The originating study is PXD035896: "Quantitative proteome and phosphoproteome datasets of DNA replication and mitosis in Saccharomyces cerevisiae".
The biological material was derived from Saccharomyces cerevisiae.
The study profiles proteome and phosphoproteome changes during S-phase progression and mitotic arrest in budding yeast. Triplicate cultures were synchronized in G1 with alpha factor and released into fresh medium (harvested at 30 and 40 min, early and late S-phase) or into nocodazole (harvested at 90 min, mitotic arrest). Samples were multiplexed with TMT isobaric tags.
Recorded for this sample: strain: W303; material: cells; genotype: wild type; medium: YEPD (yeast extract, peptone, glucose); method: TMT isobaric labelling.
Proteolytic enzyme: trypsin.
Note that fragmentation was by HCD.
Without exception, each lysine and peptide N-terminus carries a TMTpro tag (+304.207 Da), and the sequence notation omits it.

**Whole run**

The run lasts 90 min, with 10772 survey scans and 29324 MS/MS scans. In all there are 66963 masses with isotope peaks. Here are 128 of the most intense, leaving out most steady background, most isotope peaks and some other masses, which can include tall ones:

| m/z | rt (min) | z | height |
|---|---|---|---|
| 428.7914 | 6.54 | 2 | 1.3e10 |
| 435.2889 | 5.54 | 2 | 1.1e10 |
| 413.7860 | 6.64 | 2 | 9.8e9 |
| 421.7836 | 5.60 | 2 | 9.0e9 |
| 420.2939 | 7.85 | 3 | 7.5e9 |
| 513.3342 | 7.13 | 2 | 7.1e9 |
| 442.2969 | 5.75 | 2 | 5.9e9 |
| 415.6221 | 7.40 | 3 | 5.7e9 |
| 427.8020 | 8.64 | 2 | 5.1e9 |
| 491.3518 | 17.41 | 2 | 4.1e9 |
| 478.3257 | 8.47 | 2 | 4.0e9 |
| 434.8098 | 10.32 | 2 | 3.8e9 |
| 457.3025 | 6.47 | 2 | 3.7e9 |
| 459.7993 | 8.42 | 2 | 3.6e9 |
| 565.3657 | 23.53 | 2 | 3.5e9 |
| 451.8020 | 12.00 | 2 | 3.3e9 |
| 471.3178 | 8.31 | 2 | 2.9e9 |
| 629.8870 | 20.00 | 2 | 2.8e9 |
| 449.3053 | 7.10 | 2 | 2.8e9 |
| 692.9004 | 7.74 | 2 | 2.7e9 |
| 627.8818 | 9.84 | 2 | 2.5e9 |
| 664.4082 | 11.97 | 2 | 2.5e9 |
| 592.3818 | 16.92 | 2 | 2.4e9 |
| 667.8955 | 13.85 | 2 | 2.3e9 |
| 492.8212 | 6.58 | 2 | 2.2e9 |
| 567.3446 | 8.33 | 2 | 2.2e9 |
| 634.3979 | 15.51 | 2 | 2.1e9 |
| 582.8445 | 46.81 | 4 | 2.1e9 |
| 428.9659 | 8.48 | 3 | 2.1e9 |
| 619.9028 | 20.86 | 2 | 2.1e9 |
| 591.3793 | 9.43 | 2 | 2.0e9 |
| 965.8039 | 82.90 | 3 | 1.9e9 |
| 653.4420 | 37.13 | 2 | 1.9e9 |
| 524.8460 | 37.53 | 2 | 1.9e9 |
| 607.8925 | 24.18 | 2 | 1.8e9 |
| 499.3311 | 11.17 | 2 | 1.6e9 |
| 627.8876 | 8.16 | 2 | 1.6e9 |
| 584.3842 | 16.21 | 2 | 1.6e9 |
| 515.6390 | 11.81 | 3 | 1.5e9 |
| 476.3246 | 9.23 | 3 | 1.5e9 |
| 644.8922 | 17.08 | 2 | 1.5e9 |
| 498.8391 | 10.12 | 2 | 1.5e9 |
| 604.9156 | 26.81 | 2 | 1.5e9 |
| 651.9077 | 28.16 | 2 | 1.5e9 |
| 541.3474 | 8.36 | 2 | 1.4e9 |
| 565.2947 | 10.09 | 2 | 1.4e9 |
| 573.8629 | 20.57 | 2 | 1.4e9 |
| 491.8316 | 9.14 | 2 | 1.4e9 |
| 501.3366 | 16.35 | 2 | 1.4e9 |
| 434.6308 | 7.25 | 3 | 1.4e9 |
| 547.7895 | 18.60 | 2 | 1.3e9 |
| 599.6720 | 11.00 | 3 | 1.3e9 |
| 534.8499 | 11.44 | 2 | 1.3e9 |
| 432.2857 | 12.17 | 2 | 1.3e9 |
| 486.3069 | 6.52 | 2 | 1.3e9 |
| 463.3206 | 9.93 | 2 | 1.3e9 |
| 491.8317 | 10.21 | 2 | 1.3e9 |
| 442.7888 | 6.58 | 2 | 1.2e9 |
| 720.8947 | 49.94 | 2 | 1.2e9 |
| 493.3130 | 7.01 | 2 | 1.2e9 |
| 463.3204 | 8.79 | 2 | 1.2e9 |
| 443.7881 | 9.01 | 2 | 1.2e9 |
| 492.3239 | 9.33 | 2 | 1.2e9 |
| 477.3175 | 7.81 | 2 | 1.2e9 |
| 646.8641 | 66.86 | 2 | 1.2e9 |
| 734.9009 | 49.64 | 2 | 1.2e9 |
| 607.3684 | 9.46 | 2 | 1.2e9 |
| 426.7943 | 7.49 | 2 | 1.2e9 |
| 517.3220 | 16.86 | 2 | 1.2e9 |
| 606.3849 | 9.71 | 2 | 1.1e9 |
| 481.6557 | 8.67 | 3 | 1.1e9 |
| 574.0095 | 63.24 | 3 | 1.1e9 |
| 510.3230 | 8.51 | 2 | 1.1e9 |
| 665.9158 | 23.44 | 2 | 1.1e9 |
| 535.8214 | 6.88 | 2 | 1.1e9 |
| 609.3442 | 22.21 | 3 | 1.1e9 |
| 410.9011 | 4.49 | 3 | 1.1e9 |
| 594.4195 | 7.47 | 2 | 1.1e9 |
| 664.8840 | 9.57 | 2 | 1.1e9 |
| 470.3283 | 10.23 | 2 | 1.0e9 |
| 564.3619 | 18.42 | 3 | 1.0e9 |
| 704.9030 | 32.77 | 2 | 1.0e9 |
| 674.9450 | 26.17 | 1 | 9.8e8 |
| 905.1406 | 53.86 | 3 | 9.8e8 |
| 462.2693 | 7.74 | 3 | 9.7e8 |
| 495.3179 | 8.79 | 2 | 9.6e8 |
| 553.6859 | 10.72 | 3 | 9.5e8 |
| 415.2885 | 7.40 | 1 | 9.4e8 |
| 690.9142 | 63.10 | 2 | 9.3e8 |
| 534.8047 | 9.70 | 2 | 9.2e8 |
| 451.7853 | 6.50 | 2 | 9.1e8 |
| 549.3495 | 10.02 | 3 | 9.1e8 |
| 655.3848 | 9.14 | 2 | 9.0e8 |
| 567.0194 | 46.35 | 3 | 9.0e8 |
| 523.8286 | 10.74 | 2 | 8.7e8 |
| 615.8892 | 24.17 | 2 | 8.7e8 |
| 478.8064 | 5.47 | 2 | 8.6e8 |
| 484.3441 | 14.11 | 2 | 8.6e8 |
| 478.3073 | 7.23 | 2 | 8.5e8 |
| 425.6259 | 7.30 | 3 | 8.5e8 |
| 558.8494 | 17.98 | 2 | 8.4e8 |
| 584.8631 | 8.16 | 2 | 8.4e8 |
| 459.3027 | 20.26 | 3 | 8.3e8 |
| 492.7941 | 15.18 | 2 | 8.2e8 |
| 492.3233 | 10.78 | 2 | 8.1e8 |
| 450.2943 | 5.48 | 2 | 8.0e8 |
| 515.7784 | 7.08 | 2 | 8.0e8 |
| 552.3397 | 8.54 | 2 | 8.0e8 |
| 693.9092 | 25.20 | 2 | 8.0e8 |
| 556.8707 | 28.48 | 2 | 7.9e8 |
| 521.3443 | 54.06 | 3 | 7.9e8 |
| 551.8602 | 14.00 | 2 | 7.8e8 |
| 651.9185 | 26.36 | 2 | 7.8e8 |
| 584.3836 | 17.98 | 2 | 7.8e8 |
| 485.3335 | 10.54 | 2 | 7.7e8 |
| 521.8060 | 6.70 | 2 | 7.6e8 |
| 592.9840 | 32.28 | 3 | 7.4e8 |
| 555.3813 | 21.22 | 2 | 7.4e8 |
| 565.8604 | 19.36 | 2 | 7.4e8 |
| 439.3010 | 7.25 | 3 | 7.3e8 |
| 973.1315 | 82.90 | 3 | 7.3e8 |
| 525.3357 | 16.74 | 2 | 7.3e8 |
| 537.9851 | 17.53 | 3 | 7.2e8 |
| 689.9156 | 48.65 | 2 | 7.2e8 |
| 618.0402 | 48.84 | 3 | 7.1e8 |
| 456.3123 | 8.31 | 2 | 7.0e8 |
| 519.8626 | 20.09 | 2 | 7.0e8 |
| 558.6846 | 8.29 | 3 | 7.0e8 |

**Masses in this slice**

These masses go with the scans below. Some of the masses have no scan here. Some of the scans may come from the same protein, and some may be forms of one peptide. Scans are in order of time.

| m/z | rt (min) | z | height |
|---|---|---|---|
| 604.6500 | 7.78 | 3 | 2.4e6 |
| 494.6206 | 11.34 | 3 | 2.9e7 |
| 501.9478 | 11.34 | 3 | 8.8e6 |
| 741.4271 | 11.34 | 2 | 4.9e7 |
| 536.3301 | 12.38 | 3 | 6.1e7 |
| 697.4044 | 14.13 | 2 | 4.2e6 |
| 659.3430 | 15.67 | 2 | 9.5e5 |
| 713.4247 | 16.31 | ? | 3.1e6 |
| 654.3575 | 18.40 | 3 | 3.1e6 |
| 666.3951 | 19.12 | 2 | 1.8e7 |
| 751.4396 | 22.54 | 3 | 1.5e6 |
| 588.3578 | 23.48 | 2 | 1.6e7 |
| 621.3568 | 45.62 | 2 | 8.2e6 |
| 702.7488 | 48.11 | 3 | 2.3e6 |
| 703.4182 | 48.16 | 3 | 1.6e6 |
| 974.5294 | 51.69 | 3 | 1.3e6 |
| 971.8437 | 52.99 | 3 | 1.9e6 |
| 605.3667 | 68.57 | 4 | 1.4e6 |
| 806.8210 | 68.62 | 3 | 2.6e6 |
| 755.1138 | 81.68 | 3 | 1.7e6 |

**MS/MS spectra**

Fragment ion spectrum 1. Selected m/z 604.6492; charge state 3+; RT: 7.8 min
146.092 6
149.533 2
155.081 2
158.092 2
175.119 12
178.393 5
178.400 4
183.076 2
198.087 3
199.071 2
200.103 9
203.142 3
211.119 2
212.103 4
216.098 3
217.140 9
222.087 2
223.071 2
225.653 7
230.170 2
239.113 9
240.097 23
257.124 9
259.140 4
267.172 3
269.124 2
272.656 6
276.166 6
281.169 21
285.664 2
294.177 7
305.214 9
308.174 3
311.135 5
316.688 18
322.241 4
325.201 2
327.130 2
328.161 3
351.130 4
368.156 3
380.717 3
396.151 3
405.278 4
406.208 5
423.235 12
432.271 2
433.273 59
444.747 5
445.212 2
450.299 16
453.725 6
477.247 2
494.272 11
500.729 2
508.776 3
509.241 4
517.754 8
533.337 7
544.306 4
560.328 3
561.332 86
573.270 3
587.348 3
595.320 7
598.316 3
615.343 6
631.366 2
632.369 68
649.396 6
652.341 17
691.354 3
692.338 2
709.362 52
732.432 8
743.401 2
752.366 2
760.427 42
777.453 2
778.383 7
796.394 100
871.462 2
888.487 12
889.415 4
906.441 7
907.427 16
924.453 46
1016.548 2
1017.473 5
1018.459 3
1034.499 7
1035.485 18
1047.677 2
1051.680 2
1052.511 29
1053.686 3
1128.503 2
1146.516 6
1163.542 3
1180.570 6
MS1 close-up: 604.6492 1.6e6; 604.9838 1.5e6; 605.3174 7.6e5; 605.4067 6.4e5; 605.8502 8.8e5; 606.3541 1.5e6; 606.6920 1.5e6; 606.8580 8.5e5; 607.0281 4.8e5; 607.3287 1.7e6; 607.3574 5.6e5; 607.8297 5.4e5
Identified fragments: y1 +R = 175.119, y2 +T = 276.166, y3 +F = 423.235, y4 +A = 494.272, y5 +T = 595.320, y6 +G = 652.341, y7 +G = 709.362, y8 +S = 796.394, y9 +Q = 924.453, y10 +Q = 1052.511, y11 +Q = 1180.570, b1 +Q = 433.273, b2 +Q = 561.332, b3 +A = 632.369, b4 +Q = 760.427, b5 +Q = 888.487, b6 +Q = 1016.548, y1-NH3 = 158.092, y2-NH3 = 259.140, y3-NH3 = 406.208, y4-NH3 = 477.247, y7-H2O = 691.354, y7-NH3 = 692.338, y8-H2O = 778.383, y9-H2O = 906.441, y9-NH3 = 907.427, y9-H2O++ = 453.725, y10-H2O = 1034.499, y10-NH3 = 1035.485, y10-H2O++ = 517.754, y11-NH3 = 1163.542, b2-NH3 = 544.306, b3-NH3 = 615.343, b4-NH3 = 743.401, b5-NH3 = 871.462, a1 = 405.278, a2 = 533.337, a4 = 732.432, int QS-H2O = 198.087, int QA = 200.103, int QS = 216.098, int QQ = 257.124, int QAQ = 328.161, whole tag = 305.214
Rank 1: QQAQQQSGGTAFTR
Confidence in the match: confident
Protein: General negative regulator of transcription subunit 4 (MOT2, P34909)

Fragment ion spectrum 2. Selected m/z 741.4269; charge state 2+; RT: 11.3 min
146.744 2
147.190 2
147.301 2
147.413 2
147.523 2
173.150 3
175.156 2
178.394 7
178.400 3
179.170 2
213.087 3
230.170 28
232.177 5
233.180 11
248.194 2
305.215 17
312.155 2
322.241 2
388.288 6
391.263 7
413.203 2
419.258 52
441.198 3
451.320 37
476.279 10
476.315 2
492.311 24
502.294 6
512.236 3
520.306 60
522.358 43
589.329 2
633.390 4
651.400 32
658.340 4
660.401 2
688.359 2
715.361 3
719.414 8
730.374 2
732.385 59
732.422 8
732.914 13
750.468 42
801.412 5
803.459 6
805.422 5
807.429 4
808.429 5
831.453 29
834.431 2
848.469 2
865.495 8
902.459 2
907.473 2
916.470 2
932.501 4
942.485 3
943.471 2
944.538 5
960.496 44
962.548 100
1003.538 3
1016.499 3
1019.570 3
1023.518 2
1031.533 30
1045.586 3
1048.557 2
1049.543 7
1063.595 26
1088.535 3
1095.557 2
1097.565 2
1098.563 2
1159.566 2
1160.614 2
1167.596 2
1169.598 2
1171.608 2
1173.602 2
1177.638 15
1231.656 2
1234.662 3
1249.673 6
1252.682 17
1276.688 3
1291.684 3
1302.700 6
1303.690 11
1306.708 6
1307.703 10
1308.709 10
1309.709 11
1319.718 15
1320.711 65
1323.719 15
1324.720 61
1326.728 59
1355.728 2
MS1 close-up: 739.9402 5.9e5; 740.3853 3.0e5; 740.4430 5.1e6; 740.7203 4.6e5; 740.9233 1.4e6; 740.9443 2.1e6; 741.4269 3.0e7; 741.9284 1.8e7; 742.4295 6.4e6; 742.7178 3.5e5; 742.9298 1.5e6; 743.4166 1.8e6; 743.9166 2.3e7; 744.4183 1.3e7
Identified fragments: y1 +K = 451.320, y2 +A = 522.358, y3 +E = 651.400, y4 +V = 750.468, y5 +D = 865.495, y6 +P = 962.548, y7 +T = 1063.595, b1 +N = 419.258, b2 +T = 520.306, b4 +PD = 732.385, b5 +V = 831.453, b6 +E = 960.496, b7 +A = 1031.533, y3-H2O = 633.390, y5-NH3 = 848.469, y6-H2O = 944.538, y7-H2O = 1045.586, b2-H2O = 502.294, b4-NH3 = 715.361, b6-H2O = 942.485, b6-NH3 = 943.471, a1 = 391.263, a2 = 492.311, a5 = 803.459, a6 = 932.501, a7 = 1003.538, p-H2O++ = 732.422, p-NH3++ = 732.914, int PD = 213.087, int PDV = 312.155, int TPDV = 413.203, int PDVE = 441.198, int PDVEA = 512.236, whole tag = 305.215
Rank 1: NTPDVEAK
Confidence in the match: confident
Protein: Protease B inhibitor 2 (PBI2, P0CT04)

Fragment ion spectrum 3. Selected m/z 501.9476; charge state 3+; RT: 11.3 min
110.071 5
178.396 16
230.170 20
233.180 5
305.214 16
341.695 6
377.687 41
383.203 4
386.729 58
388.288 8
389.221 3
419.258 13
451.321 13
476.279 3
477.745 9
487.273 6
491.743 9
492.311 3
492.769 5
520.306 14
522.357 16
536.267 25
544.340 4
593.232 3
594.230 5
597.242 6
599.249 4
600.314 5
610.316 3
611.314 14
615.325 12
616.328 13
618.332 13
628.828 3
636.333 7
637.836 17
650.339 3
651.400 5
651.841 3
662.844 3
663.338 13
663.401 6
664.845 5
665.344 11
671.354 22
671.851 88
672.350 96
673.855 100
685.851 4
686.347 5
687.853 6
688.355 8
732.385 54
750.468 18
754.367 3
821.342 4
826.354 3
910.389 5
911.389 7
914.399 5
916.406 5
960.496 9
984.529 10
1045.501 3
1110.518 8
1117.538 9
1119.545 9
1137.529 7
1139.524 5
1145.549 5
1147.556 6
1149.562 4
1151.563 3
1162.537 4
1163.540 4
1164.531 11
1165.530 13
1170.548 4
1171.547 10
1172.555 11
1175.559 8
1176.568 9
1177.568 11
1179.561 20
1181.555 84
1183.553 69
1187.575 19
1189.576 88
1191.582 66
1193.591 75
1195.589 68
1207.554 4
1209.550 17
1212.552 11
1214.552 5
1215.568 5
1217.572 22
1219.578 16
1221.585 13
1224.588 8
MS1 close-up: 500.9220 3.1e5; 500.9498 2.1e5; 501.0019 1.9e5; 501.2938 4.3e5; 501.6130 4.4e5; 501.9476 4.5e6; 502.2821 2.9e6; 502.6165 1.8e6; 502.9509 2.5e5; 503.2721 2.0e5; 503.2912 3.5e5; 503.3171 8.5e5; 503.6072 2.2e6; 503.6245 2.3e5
Identified fragments: y1 +K = 451.321, y2 +A = 522.357, y3 +E = 651.400, y4 +V = 750.468, y6 +PD(+21.98) = 984.529, y6++ = 492.769, b1 +N = 419.258, b2 +T = 520.306, b4 +PD(+21.98) = 754.367, a2 = 492.311, whole tag = 305.214
Rank 1: NTPDVEAK, carrying a sodium ion in place of a proton (+21.982 Da) at an undetermined site
Confidence in the match: possible
Protein: Protease B inhibitor 2 (PBI2, P0CT04), if the peptide is right

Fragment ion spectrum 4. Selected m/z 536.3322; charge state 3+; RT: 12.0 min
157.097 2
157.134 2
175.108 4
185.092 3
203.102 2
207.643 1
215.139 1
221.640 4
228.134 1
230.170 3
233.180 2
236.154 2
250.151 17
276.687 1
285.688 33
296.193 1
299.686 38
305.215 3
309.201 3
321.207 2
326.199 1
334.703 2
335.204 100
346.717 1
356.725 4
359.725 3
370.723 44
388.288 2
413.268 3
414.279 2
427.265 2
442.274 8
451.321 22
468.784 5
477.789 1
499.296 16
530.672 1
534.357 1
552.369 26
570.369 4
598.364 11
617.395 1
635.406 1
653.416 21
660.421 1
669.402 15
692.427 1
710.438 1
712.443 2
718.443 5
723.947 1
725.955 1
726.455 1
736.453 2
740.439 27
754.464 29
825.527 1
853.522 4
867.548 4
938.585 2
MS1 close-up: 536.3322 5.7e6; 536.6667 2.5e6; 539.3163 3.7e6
Identified fragments: y1 +K = 451.321, y2 +T = 552.369, y2++ = 276.687, y3 +T = 653.416, y4 +T = 754.464, y5 +I = 867.548, y6 +A = 938.585, b1 +H = 442.274, b1++ = 221.640, b2 +G = 499.296, b2++ = 250.151, b3 +V = 598.364, b3++ = 299.686, b4 +A = 669.402, b4++ = 335.204, b5 +A = 740.439, b5++ = 370.723, b6 +I = 853.522, b6++ = 427.265, b7++ +T = 477.789, y2-H2O = 534.357, y3-H2O = 635.406, y4-H2O = 736.453, b4-H2O++ = 326.199, b7-H2O++ = 468.784, a1 = 414.279, a3 = 570.369, a5 = 712.443, a6 = 825.527, int GV = 157.097, int TT-CO = 175.108, int TT-H2O = 185.092, int TT = 203.102, int IT = 215.139, int GVA = 228.134, whole tag = 305.215
Rank 1: HGVAAITTTK
Confidence in the match: confident
Protein: Phospho-2-dehydro-3-deoxyheptonate aldolase, tyrosine-inhibited (ARO4, P32449)

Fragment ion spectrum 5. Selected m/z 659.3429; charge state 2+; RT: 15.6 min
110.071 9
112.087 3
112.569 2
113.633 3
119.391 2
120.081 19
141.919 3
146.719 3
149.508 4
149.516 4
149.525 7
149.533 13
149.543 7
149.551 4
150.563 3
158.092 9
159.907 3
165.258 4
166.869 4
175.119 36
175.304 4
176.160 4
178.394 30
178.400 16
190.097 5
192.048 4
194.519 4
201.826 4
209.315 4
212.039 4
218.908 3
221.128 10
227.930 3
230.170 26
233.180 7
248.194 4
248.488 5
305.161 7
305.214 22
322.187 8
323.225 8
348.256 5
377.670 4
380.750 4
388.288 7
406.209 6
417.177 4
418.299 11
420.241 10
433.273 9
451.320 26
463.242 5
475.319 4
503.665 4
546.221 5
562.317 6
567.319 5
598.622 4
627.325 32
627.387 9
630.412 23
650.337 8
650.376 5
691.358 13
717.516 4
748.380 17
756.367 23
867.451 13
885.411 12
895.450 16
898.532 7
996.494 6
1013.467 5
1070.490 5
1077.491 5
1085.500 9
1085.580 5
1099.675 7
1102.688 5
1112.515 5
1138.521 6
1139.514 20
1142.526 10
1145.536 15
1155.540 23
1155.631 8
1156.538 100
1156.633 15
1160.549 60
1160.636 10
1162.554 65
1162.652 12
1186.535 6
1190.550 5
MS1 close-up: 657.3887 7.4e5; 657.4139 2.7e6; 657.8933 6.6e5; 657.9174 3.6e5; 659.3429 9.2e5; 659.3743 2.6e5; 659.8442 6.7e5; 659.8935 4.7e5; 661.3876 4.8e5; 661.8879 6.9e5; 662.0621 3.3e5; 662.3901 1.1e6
Identified fragments: y1 +R = 175.119, y2 +F = 322.187, y5 +GFT = 627.325, y6 +E = 756.367, y7 +E = 885.411, b1 +Q = 433.273, b2 +E = 562.317, b3 +E = 691.358, b4 +G = 748.380, b5 +F = 895.450, b6 +T = 996.494, y1-NH3 = 158.092, y2-NH3 = 305.161, y3-NH3 = 406.209, a5 = 867.451, p-H2O++ = 650.337, imm(R-NH3) = 112.087, imm(F) = 120.081, whole tag = 305.214
Rank 1: QEEGFTFR
Confidence in the match: confident
Protein: GLC7-interacting protein 4 (GIP4, P39732)

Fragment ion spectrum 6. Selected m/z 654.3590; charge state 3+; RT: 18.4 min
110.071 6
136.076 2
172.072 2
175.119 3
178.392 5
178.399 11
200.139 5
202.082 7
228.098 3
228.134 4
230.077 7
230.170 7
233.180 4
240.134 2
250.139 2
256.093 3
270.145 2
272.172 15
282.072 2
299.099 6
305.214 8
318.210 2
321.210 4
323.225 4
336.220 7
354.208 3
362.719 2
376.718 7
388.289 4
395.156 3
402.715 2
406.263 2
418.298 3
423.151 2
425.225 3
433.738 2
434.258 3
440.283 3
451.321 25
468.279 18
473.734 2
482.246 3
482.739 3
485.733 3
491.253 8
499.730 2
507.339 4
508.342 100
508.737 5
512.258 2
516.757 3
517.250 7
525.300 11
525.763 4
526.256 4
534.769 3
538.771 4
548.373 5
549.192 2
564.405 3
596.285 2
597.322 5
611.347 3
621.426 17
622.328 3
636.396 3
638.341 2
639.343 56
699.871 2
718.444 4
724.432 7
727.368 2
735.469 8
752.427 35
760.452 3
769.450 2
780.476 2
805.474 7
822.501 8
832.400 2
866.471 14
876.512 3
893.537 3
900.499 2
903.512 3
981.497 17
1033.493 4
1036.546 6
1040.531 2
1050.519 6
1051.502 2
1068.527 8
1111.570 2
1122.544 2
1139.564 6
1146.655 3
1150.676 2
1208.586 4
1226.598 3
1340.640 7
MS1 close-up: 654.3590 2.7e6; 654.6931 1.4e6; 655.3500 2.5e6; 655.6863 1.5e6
Identified fragments: y1 +K = 451.321, y2 +G = 508.342, y3 +I = 621.426, y4 +N = 735.469, y5 +S = 822.501, y6 +A = 893.537, b1 +Y = 468.279, b2 +G = 525.300, b3 +N = 639.343, b4 +L = 752.427, b5 +N = 866.471, b6 +D = 981.497, b7 +S = 1068.527, b8 +A = 1139.564, b9 +S = 1226.598, b10 +N = 1340.640, y4-NH3 = 718.444, y5-NH3 = 805.474, y6-NH3 = 876.512, b7-H2O = 1050.519, b7-NH3 = 1051.502, b8-NH3 = 1122.544, b9-H2O = 1208.586, a1 = 440.283, a3 = 611.347, a4 = 724.432, a7 = 1040.531, a8 = 1111.570, int GN = 172.072, int NL-CO = 200.139, int SN = 202.082, int NL = 228.134, int ND = 230.077, imm(Y) = 136.076, whole tag = 305.214
Rank 1: YGNLNDSASNIGK
Confidence in the match: confident
Protein: BEM1-interacting protein 1 (BOI1, P38041)

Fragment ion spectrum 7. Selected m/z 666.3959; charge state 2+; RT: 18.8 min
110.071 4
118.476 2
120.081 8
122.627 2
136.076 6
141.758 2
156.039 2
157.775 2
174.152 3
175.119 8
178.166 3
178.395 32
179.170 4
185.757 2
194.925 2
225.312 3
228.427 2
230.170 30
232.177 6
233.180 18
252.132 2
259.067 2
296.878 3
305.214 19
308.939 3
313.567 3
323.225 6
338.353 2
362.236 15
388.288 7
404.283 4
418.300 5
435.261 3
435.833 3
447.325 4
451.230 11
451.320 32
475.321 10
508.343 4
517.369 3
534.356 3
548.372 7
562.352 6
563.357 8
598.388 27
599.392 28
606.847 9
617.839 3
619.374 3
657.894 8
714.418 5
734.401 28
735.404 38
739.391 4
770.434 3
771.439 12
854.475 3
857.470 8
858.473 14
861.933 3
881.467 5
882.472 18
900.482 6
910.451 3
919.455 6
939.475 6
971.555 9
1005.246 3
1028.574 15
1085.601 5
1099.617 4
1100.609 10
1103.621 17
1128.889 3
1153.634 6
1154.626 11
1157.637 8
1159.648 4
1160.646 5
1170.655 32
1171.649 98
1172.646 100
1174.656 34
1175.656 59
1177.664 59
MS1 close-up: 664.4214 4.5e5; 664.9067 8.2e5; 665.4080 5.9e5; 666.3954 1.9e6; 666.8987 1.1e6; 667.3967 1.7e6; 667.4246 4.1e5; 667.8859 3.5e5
Identified fragments: y1 +K = 451.320, y2 +F = 598.388, y4 +GD = 770.434, y5 +S = 857.470, b1 +G = 362.236, b2 +L = 475.321, b3 +S = 562.352, b4 +G = 619.374, b5 +D = 734.401, b6 +F = 881.467, a2 = 447.325, a3 = 534.356, imm(F) = 120.081, whole tag = 305.214
Rank 1: GLSGDFK
Confidence in the match: probable
Protein: Transposon Ty2-DR2 Gag-Pol polyprotein (TY2B-DR2, Q03494) (or a close relative)

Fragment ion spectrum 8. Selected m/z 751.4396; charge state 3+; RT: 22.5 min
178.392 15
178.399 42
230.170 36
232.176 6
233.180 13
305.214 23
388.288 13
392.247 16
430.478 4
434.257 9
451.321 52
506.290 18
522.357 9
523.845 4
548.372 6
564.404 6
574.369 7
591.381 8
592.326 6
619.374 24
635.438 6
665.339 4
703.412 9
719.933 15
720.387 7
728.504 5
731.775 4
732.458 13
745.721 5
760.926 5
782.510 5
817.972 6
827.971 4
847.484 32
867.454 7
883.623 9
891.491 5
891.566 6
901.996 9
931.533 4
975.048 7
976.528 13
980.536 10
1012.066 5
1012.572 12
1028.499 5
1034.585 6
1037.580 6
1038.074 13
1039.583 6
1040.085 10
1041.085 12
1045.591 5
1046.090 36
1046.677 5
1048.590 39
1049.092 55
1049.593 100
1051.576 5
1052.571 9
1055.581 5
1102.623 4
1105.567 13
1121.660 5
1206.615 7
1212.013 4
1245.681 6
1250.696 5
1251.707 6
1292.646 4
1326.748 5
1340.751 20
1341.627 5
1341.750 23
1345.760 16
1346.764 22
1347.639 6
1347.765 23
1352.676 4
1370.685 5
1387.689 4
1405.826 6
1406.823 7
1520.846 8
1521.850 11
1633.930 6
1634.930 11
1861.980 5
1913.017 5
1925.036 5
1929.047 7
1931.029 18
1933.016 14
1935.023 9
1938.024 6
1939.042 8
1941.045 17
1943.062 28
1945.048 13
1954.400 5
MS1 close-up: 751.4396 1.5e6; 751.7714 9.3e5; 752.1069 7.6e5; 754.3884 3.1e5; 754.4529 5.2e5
Identified fragments: y1 +K = 451.321, y2 +K = 883.623, y3 +Y = 1046.677, y3++ = 523.845, y4++ +T = 574.369, y6 +EE = 1405.826, y6++ = 703.412, y7 +D = 1520.846, y7++ = 760.926, y8 +I = 1633.930, b1 +S = 392.247, b2 +N = 506.290, b3 +I = 619.374, b4 +I = 732.458, b5 +D = 847.484, b6 +E = 976.528, b7 +E = 1105.567, b8 +T = 1206.615, a3 = 591.381, whole tag = 305.214, y6 isotope = 1406.823, y7 isotope = 1521.850, y8 isotope = 1634.930
Rank 1: SNIIDEETYKK
Confidence in the match: confident
Protein: General negative regulator of transcription subunit 4 (MOT2, P34909)

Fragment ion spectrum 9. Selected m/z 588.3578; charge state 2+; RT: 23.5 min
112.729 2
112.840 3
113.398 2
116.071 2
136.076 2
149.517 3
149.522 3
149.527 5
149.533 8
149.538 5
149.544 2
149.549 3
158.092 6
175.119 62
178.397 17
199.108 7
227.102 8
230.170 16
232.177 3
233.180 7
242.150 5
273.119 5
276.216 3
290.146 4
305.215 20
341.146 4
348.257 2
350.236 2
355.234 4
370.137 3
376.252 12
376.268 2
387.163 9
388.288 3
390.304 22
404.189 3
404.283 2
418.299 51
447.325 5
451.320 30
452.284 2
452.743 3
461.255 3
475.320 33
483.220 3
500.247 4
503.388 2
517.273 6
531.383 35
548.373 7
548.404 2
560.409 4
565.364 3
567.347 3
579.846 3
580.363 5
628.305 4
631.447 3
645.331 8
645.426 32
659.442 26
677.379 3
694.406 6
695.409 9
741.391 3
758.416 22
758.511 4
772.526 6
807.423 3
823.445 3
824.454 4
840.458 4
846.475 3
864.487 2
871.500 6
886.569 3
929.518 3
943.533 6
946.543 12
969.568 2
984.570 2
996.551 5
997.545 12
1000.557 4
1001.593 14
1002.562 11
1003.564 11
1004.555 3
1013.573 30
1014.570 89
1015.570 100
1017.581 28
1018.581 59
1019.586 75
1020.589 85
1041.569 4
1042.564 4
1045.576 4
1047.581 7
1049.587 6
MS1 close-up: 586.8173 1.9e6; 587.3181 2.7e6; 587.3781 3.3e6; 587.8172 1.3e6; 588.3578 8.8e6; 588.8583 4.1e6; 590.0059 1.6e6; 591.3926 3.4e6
Identified fragments: y1 +R = 175.119, y2 +D = 290.146, y3 +N = 404.189, y4 +L = 517.273, y5 +Q = 645.331, y6 +L = 758.416, b1 +I = 418.299, b2 +L = 531.383, b3 +Q = 659.442, b4 +L = 772.526, b5 +N = 886.569, b6 +D = 1001.593, y1-NH3 = 158.092, y2-NH3 = 273.119, y3-NH3 = 387.163, y4-NH3 = 500.247, y5-NH3 = 628.305, y6-NH3 = 741.391, b6-NH3 = 984.570, a1 = 390.304, a2 = 503.388, a3 = 631.447, p-NH3++ = 579.846, int LQL = 355.234, whole tag = 305.215
Rank 1: ILQLNDR
Confidence in the match: confident
Protein: Mediator of RNA polymerase II transcription subunit 3 (PGD1, P40356)

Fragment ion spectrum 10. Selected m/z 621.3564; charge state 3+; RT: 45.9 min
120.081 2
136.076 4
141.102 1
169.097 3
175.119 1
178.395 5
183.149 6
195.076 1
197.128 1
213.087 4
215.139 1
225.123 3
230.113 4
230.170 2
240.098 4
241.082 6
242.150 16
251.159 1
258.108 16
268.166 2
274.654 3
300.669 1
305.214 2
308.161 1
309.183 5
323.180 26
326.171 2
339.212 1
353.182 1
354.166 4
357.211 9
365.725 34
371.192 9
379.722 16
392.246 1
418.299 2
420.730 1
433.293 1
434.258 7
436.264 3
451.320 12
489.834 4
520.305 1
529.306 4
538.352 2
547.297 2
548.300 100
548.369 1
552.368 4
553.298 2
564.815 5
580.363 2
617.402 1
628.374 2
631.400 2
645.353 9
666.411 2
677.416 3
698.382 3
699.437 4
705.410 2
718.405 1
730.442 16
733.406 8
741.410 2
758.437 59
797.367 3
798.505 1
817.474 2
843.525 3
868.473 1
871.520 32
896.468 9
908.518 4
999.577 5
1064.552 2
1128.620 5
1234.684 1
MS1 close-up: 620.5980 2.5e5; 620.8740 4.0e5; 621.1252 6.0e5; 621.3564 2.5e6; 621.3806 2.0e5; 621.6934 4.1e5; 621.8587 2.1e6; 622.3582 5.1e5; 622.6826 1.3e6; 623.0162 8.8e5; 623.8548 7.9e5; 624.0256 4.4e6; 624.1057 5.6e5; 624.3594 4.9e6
Identified fragments: y1 +K = 451.320, y2 +T = 552.368, y3 +F = 699.437, y4 +V = 798.505, b1 +E = 434.258, b4 +EGL = 733.406, b5 +Y = 896.468, b7 +PA = 1064.552, a4 = 705.410, a5 = 868.473, imm(F) = 120.081, imm(Y) = 136.076, whole tag = 305.214
Rank 1: EEGLYPAVFTK
Confidence in the match: probable
Protein: BEM1-interacting protein 1 (BOI1, P38041)

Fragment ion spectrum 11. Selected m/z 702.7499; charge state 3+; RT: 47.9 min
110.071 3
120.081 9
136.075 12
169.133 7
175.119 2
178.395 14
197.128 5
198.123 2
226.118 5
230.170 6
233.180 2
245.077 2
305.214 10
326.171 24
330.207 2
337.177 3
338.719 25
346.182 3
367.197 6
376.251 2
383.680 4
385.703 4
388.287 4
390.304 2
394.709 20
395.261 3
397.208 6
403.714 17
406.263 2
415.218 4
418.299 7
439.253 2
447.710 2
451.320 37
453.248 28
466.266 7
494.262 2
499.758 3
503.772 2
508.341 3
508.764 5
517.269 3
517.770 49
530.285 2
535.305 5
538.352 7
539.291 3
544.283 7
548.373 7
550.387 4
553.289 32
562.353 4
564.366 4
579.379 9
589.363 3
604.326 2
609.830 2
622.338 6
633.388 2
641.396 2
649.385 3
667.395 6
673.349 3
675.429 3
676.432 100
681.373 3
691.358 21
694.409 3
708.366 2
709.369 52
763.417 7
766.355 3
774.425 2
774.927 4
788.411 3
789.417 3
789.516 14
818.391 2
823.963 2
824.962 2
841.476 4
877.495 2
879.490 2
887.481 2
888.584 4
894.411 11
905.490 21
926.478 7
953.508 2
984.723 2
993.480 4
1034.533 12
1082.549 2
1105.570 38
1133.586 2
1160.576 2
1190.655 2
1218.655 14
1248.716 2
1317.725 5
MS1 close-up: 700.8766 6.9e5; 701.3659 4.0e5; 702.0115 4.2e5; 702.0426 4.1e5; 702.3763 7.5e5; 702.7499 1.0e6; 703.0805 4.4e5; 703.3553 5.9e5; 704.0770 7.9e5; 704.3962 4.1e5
Identified fragments: y1 +K = 451.320, y2 +Q = 579.379, y3 +P = 676.432, y3++ = 338.719, y4 +L = 789.516, y4++ = 395.261, y5 +V = 888.584, b1 +T = 406.263, b2 +E = 535.305, b3 +S = 622.338, b4 +S = 709.369, b6 +PV = 905.490, b7 +E = 1034.533, b8 +A = 1105.570, b9 +L = 1218.655, b10 +V = 1317.725, y2-NH3 = 562.353, y3-NH3++ = 330.207, b3-H2O = 604.326, b4-H2O = 691.358, b5-H2O = 788.411, b6-H2O = 887.481, a4 = 681.373, a6 = 877.495, a9 = 1190.655, int PV-CO = 169.133, int PV = 197.128, int PQ-CO = 198.123, int PQ = 226.118, int PVE = 326.171, int PVEA = 397.208, whole tag = 305.214
Rank 1: TESSPVEALVLPQK
Confidence in the match: confident
Protein: Regulator of Ty1 transposition protein 103 (RTT103, Q05543)

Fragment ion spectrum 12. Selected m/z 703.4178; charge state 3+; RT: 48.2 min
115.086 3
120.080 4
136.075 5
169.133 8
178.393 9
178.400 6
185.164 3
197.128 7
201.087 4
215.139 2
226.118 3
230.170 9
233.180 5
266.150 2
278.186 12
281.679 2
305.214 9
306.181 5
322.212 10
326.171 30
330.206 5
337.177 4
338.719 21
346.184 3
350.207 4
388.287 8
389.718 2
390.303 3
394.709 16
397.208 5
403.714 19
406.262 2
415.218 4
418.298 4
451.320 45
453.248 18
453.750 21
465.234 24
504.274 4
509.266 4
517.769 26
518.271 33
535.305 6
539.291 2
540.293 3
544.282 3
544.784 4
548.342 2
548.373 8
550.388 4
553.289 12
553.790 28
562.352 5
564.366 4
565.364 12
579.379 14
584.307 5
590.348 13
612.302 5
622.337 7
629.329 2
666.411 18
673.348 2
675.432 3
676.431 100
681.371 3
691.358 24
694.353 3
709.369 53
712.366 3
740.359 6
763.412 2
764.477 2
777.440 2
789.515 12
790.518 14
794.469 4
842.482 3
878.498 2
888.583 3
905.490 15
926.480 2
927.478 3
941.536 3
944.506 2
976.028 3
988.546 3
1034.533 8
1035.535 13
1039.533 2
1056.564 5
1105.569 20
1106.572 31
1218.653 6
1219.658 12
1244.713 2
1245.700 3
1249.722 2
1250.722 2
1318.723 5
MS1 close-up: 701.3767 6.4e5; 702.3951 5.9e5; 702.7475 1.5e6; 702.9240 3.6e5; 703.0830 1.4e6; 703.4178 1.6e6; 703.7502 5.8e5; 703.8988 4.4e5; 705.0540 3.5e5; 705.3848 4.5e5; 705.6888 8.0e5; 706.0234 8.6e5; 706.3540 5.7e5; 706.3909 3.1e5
Identified fragments: y1 +K = 451.320, y2 +Q = 579.379, y3 +P = 676.431, y3++ = 338.719, y4 +L = 789.515, y5 +V = 888.583, b1 +T = 406.262, b2 +E = 535.305, b3 +S = 622.337, b4 +S = 709.369, b6 +PV = 905.490, b7 +E = 1034.533, b8 +A = 1105.569, b9 +L = 1218.653, y2-NH3 = 562.352, y2-NH3++ = 281.679, y3-NH3++ = 330.206, y13-NH3++ = 842.482, b4-H2O = 691.358, a4 = 681.371, int PVE = 326.171, int PVEA = 397.208, whole tag = 305.214, y4 isotope = 790.518, b7 isotope = 1035.535, b8 isotope = 1106.572, b9 isotope = 1219.658
Rank 1: TESSPVEALVLPQK at M+2
Confidence in the match: confident
Protein: Regulator of Ty1 transposition protein 103 (RTT103, Q05543)

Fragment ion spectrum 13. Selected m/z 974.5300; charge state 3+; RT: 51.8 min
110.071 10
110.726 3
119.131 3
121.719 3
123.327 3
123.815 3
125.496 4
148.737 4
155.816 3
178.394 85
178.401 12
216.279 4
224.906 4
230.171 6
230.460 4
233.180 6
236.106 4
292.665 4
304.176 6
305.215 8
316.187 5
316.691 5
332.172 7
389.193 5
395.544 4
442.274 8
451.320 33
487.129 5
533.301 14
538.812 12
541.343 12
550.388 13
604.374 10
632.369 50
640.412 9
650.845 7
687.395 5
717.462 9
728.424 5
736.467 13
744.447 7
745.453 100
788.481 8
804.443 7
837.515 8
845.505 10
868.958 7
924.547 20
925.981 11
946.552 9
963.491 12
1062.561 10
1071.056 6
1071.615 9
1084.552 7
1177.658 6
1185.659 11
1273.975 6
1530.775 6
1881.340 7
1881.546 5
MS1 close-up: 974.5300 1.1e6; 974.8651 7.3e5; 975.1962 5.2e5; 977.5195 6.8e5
Identified fragments: y1 +K = 451.320, y2 +V = 550.388, y3 +W = 736.467, y4 +T = 837.515, y5 +S = 924.547, y6 +F = 1071.615, y7 +N = 1185.659, y10 +SEE = 1530.775, b2 +NN = 533.301, b3 +V = 632.369, b4 +L = 745.453, b7++ +PPH = 538.812, b8 +T = 1177.658, b12++ = 804.443, b13++ +E = 868.958, b14++ +N = 925.981, b4-NH3 = 728.424, b10-H2O++ = 687.395, b17-H2O++ = 1084.552, a3 = 604.374, a4 = 717.462, int TLT = 316.187, int PPH = 332.172, imm(H) = 110.071, whole tag = 305.215
Rank 1: NNVLPPHTLTSEENFSTWVK
Confidence in the match: confident
Protein: Transposon Ty2-DR2 Gag-Pol polyprotein (TY2B-DR2, Q03494) (or a close relative)

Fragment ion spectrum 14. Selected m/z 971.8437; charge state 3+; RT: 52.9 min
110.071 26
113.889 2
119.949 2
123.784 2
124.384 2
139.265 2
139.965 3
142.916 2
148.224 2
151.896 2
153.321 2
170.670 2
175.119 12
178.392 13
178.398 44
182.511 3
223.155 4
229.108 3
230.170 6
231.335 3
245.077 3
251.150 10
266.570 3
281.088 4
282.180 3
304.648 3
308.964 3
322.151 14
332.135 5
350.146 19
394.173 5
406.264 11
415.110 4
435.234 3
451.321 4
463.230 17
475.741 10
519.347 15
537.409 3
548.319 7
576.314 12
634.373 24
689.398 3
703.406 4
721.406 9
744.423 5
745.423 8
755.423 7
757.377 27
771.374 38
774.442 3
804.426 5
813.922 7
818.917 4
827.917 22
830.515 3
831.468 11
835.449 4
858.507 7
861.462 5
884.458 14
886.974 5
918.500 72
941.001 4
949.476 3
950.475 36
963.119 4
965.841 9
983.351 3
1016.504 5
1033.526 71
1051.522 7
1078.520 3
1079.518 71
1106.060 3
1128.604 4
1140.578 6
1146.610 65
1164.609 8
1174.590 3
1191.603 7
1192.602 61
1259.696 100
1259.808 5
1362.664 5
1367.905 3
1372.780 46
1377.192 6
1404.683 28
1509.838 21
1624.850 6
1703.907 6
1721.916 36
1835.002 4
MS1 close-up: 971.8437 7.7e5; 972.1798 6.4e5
Identified fragments: y1 +R = 175.119, y6 = 703.406, y7 +A = 774.442, y8 +G = 831.468, y9 +S = 918.500, y10 +D = 1033.526, y11 +I = 1146.610, y12 +L = 1259.696, y13 +L = 1372.780, y14 +H = 1509.838, y14++ = 755.423, y16 +PD = 1721.916, y16++ = 861.462, y17 +L = 1835.002, y21++ = 1140.578, b1 +T = 406.264, b2 +I = 519.347, b3 +D = 634.373, b4 +S = 721.406, b5 +N = 835.449, b6 +D = 950.475, b7 +E = 1079.518, b8 +L = 1192.602, b10 +PD = 1404.683, b11++ +H = 771.374, b12++ +L = 827.917, b13++ +L = 884.458, b14++ +I = 941.001, b18++ = 1106.060, y10-NH3 = 1016.504, y11-H2O = 1128.604, y15-NH3++ = 804.426, y16-H2O = 1703.907, b8-H2O = 1174.590, b12-H2O++ = 818.917, a7 = 1051.522, a8 = 1164.609, p-H2O+++ = 965.841, int HL-CO = 223.155, int DE = 245.077, int HL = 251.150, int PDH = 350.146, int LPDH = 463.230, int PDHLL = 576.314, int PDHLLI = 689.398, imm(H) = 110.071
Rank 1: TIDSNDELPDHLLIDSGASQTLVR
Confidence in the match: confident
Protein: Transposon Ty2-DR2 Gag-Pol polyprotein (TY2B-DR2, Q03494) (or a close relative)

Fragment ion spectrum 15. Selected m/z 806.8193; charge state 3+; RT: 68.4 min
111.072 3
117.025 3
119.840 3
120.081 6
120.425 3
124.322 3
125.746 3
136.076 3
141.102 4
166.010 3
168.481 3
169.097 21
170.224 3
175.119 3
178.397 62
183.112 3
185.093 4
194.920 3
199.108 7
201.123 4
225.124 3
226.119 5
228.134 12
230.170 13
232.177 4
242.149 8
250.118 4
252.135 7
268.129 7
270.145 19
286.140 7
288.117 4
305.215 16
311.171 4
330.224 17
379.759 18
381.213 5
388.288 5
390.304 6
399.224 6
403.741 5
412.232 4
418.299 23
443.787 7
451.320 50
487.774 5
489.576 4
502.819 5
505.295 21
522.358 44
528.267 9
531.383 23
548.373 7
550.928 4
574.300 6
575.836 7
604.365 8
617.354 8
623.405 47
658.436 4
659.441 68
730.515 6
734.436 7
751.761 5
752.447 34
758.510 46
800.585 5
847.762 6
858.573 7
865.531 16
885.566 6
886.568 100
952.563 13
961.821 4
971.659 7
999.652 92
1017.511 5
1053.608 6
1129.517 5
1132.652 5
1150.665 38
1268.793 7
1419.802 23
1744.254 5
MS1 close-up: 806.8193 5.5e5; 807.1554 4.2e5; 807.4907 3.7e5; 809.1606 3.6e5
Identified fragments: y1 +K = 451.320, y2 +A = 522.358, y3 +T = 623.405, y4 +E = 752.447, y5 +L = 865.531, y6 +S = 952.563, y7 +T = 1053.608, y8 +P = 1150.665, y8++ = 575.836, y11 +PAT = 1419.802, b1 +L = 418.299, b2 +L = 531.383, b3 +Q = 659.441, b4 +V = 758.510, b5 +Q = 886.568, b6 +I = 999.652, b9 +PAT = 1268.793, y4-H2O = 734.436, y8-H2O = 1132.652, y9-H2O++ = 617.354, a1 = 390.304, a4 = 730.515, a5 = 858.573, a6 = 971.659, int PA-CO = 141.102, int PA = 169.097, int SL-H2O = 183.112, int TP = 199.108, int SL = 201.123, int QV = 228.134, int LQ = 242.149, int PAT-H2O = 252.135, int PTS-H2O = 268.129, int PAT = 270.145, int PTS = 286.140, int PTSL = 399.224, int PTSLE = 528.267, whole tag = 305.215
Rank 1: LLQVQIPATPTSLETAK
Confidence in the match: confident
Protein: Phospho-2-dehydro-3-deoxyheptonate aldolase, tyrosine-inhibited (ARO4, P32449)

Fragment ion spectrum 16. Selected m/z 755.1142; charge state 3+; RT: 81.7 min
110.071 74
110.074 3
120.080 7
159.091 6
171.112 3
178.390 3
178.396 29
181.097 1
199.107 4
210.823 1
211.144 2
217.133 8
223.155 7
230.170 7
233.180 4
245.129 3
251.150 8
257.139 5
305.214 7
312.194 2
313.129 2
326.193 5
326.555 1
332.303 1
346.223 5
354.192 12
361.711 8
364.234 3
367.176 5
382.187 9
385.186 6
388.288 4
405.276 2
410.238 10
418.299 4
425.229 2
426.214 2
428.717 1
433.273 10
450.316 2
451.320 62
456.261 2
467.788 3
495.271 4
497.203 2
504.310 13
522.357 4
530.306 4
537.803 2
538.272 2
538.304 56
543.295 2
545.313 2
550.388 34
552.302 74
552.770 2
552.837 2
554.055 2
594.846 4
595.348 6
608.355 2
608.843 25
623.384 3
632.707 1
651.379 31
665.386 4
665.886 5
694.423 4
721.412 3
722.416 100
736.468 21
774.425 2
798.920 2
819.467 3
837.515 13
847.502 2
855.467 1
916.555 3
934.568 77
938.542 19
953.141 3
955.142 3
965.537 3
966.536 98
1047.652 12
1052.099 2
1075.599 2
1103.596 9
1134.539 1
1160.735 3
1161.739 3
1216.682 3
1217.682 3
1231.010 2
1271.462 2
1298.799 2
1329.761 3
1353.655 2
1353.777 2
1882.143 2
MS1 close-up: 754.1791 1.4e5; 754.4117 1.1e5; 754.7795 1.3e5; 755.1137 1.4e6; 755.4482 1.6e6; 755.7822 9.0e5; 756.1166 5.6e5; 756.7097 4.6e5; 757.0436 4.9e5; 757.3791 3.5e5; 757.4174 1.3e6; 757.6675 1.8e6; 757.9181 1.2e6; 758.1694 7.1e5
Identified fragments: y1 +K = 451.320, y2 +V = 550.388, y3 +W = 736.468, y4 +T = 837.515, y5 +P = 934.568, y5++ = 467.788, y6 +L = 1047.652, y7 +L = 1160.735, b1 +Q = 433.273, b2 +A = 504.310, b3 +F = 651.379, b4 +A = 722.416, b5 +P = 819.467, b6 +F = 966.536, b7 +H = 1103.596, b7++ = 552.302, b8 +L = 1216.682, b8++ = 608.843, b9 +L = 1329.761, b9++ = 665.386, y5-H2O = 916.555, b7-H2O++ = 543.295, a1 = 405.276, a3 = 623.384, a4 = 694.423, a6 = 938.542, a7 = 1075.599, int PT-CO = 171.112, int PT-H2O = 181.097, int PT = 199.107, int LP = 211.144, int PF-CO = 217.133, int HL-CO = 223.155, int PF = 245.129, int HL = 251.150, int LPT = 312.194, int HLL = 364.234, int PTW-H2O = 367.176, int PFH = 382.187, int PTW = 385.186, int PFHL = 495.271, int PFHLL = 608.355, imm(H) = 110.071, imm(F) = 120.080, imm(W) = 159.091, whole tag = 305.214, b9++ isotope = 665.886, y7 isotope = 1161.739, b8 isotope = 1217.682
Rank 1: QAFAPFHLLPTWVK
Confidence in the match: confident
Protein: Transposon Ty2-DR2 Gag-Pol polyprotein (TY2B-DR2, Q03494) (or a close relative)

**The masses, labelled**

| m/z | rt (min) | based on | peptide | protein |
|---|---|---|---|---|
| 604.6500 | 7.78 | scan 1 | QQAQQQSGGTAFTR | MOT2 |
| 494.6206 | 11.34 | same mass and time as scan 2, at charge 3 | NTPDVEAK | PBI2 |
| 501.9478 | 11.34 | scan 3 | NTPDVEAK + a sodium ion in place of a proton (+21.982 Da) (site open) (only a guess) | PBI2, if the peptide is right |
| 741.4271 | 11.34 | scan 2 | NTPDVEAK | PBI2 |
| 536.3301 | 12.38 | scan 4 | HGVAAITTTK | ARO4 |
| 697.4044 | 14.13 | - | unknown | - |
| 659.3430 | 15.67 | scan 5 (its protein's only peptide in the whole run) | QEEGFTFR | GIP4 (rests on one peptide) |
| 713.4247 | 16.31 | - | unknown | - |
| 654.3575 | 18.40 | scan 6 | YGNLNDSASNIGK | BOI1 |
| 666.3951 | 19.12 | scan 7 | GLSGDFK | TY2B-DR2 (or a close relative) |
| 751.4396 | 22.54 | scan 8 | SNIIDEETYKK | MOT2 |
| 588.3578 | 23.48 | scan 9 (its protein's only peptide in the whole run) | ILQLNDR | PGD1 (rests on one peptide) |
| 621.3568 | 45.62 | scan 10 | EEGLYPAVFTK | BOI1 |
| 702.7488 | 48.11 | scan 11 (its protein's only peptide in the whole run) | TESSPVEALVLPQK | RTT103 (rests on one peptide) |
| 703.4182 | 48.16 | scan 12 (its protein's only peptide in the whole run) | TESSPVEALVLPQK at M+2 | RTT103 (rests on one peptide) |
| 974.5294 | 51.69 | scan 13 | NNVLPPHTLTSEENFSTWVK | TY2B-DR2 (or a close relative) |
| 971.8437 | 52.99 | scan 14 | TIDSNDELPDHLLIDSGASQTLVR | TY2B-DR2 (or a close relative) |
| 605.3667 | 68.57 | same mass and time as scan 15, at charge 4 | LLQVQIPATPTSLETAK | ARO4 |
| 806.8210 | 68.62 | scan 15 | LLQVQIPATPTSLETAK | ARO4 |
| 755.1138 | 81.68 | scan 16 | QAFAPFHLLPTWVK | TY2B-DR2 (or a close relative) |

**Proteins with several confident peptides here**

- Scans 1 and 8: 2 peptides of General negative regulator of transcription subunit 4 (MOT2, P34909). These scans cover residues 271-284 and 449-459 of its 587 residues.
- Scans 4 and 15: 2 peptides of Phospho-2-dehydro-3-deoxyheptonate aldolase, tyrosine-inhibited (ARO4, P32449). These scans cover residues 36-52 and 230-239 of its 370 residues.
- Scans 6 and 10: 2 peptides of BEM1-interacting protein 1 (BOI1, P38041). These scans cover residues 63-73 and 98-110 of its 980 residues.
- Scans 7, 13, 14 and 16: 4 peptides of Transposon Ty2-DR2 Gag-Pol polyprotein (TY2B-DR2, Q03494). These scans cover residues 163-182, 221-234, 312-318 and 443-466 of its 1770 residues. Each could also come from a close relative.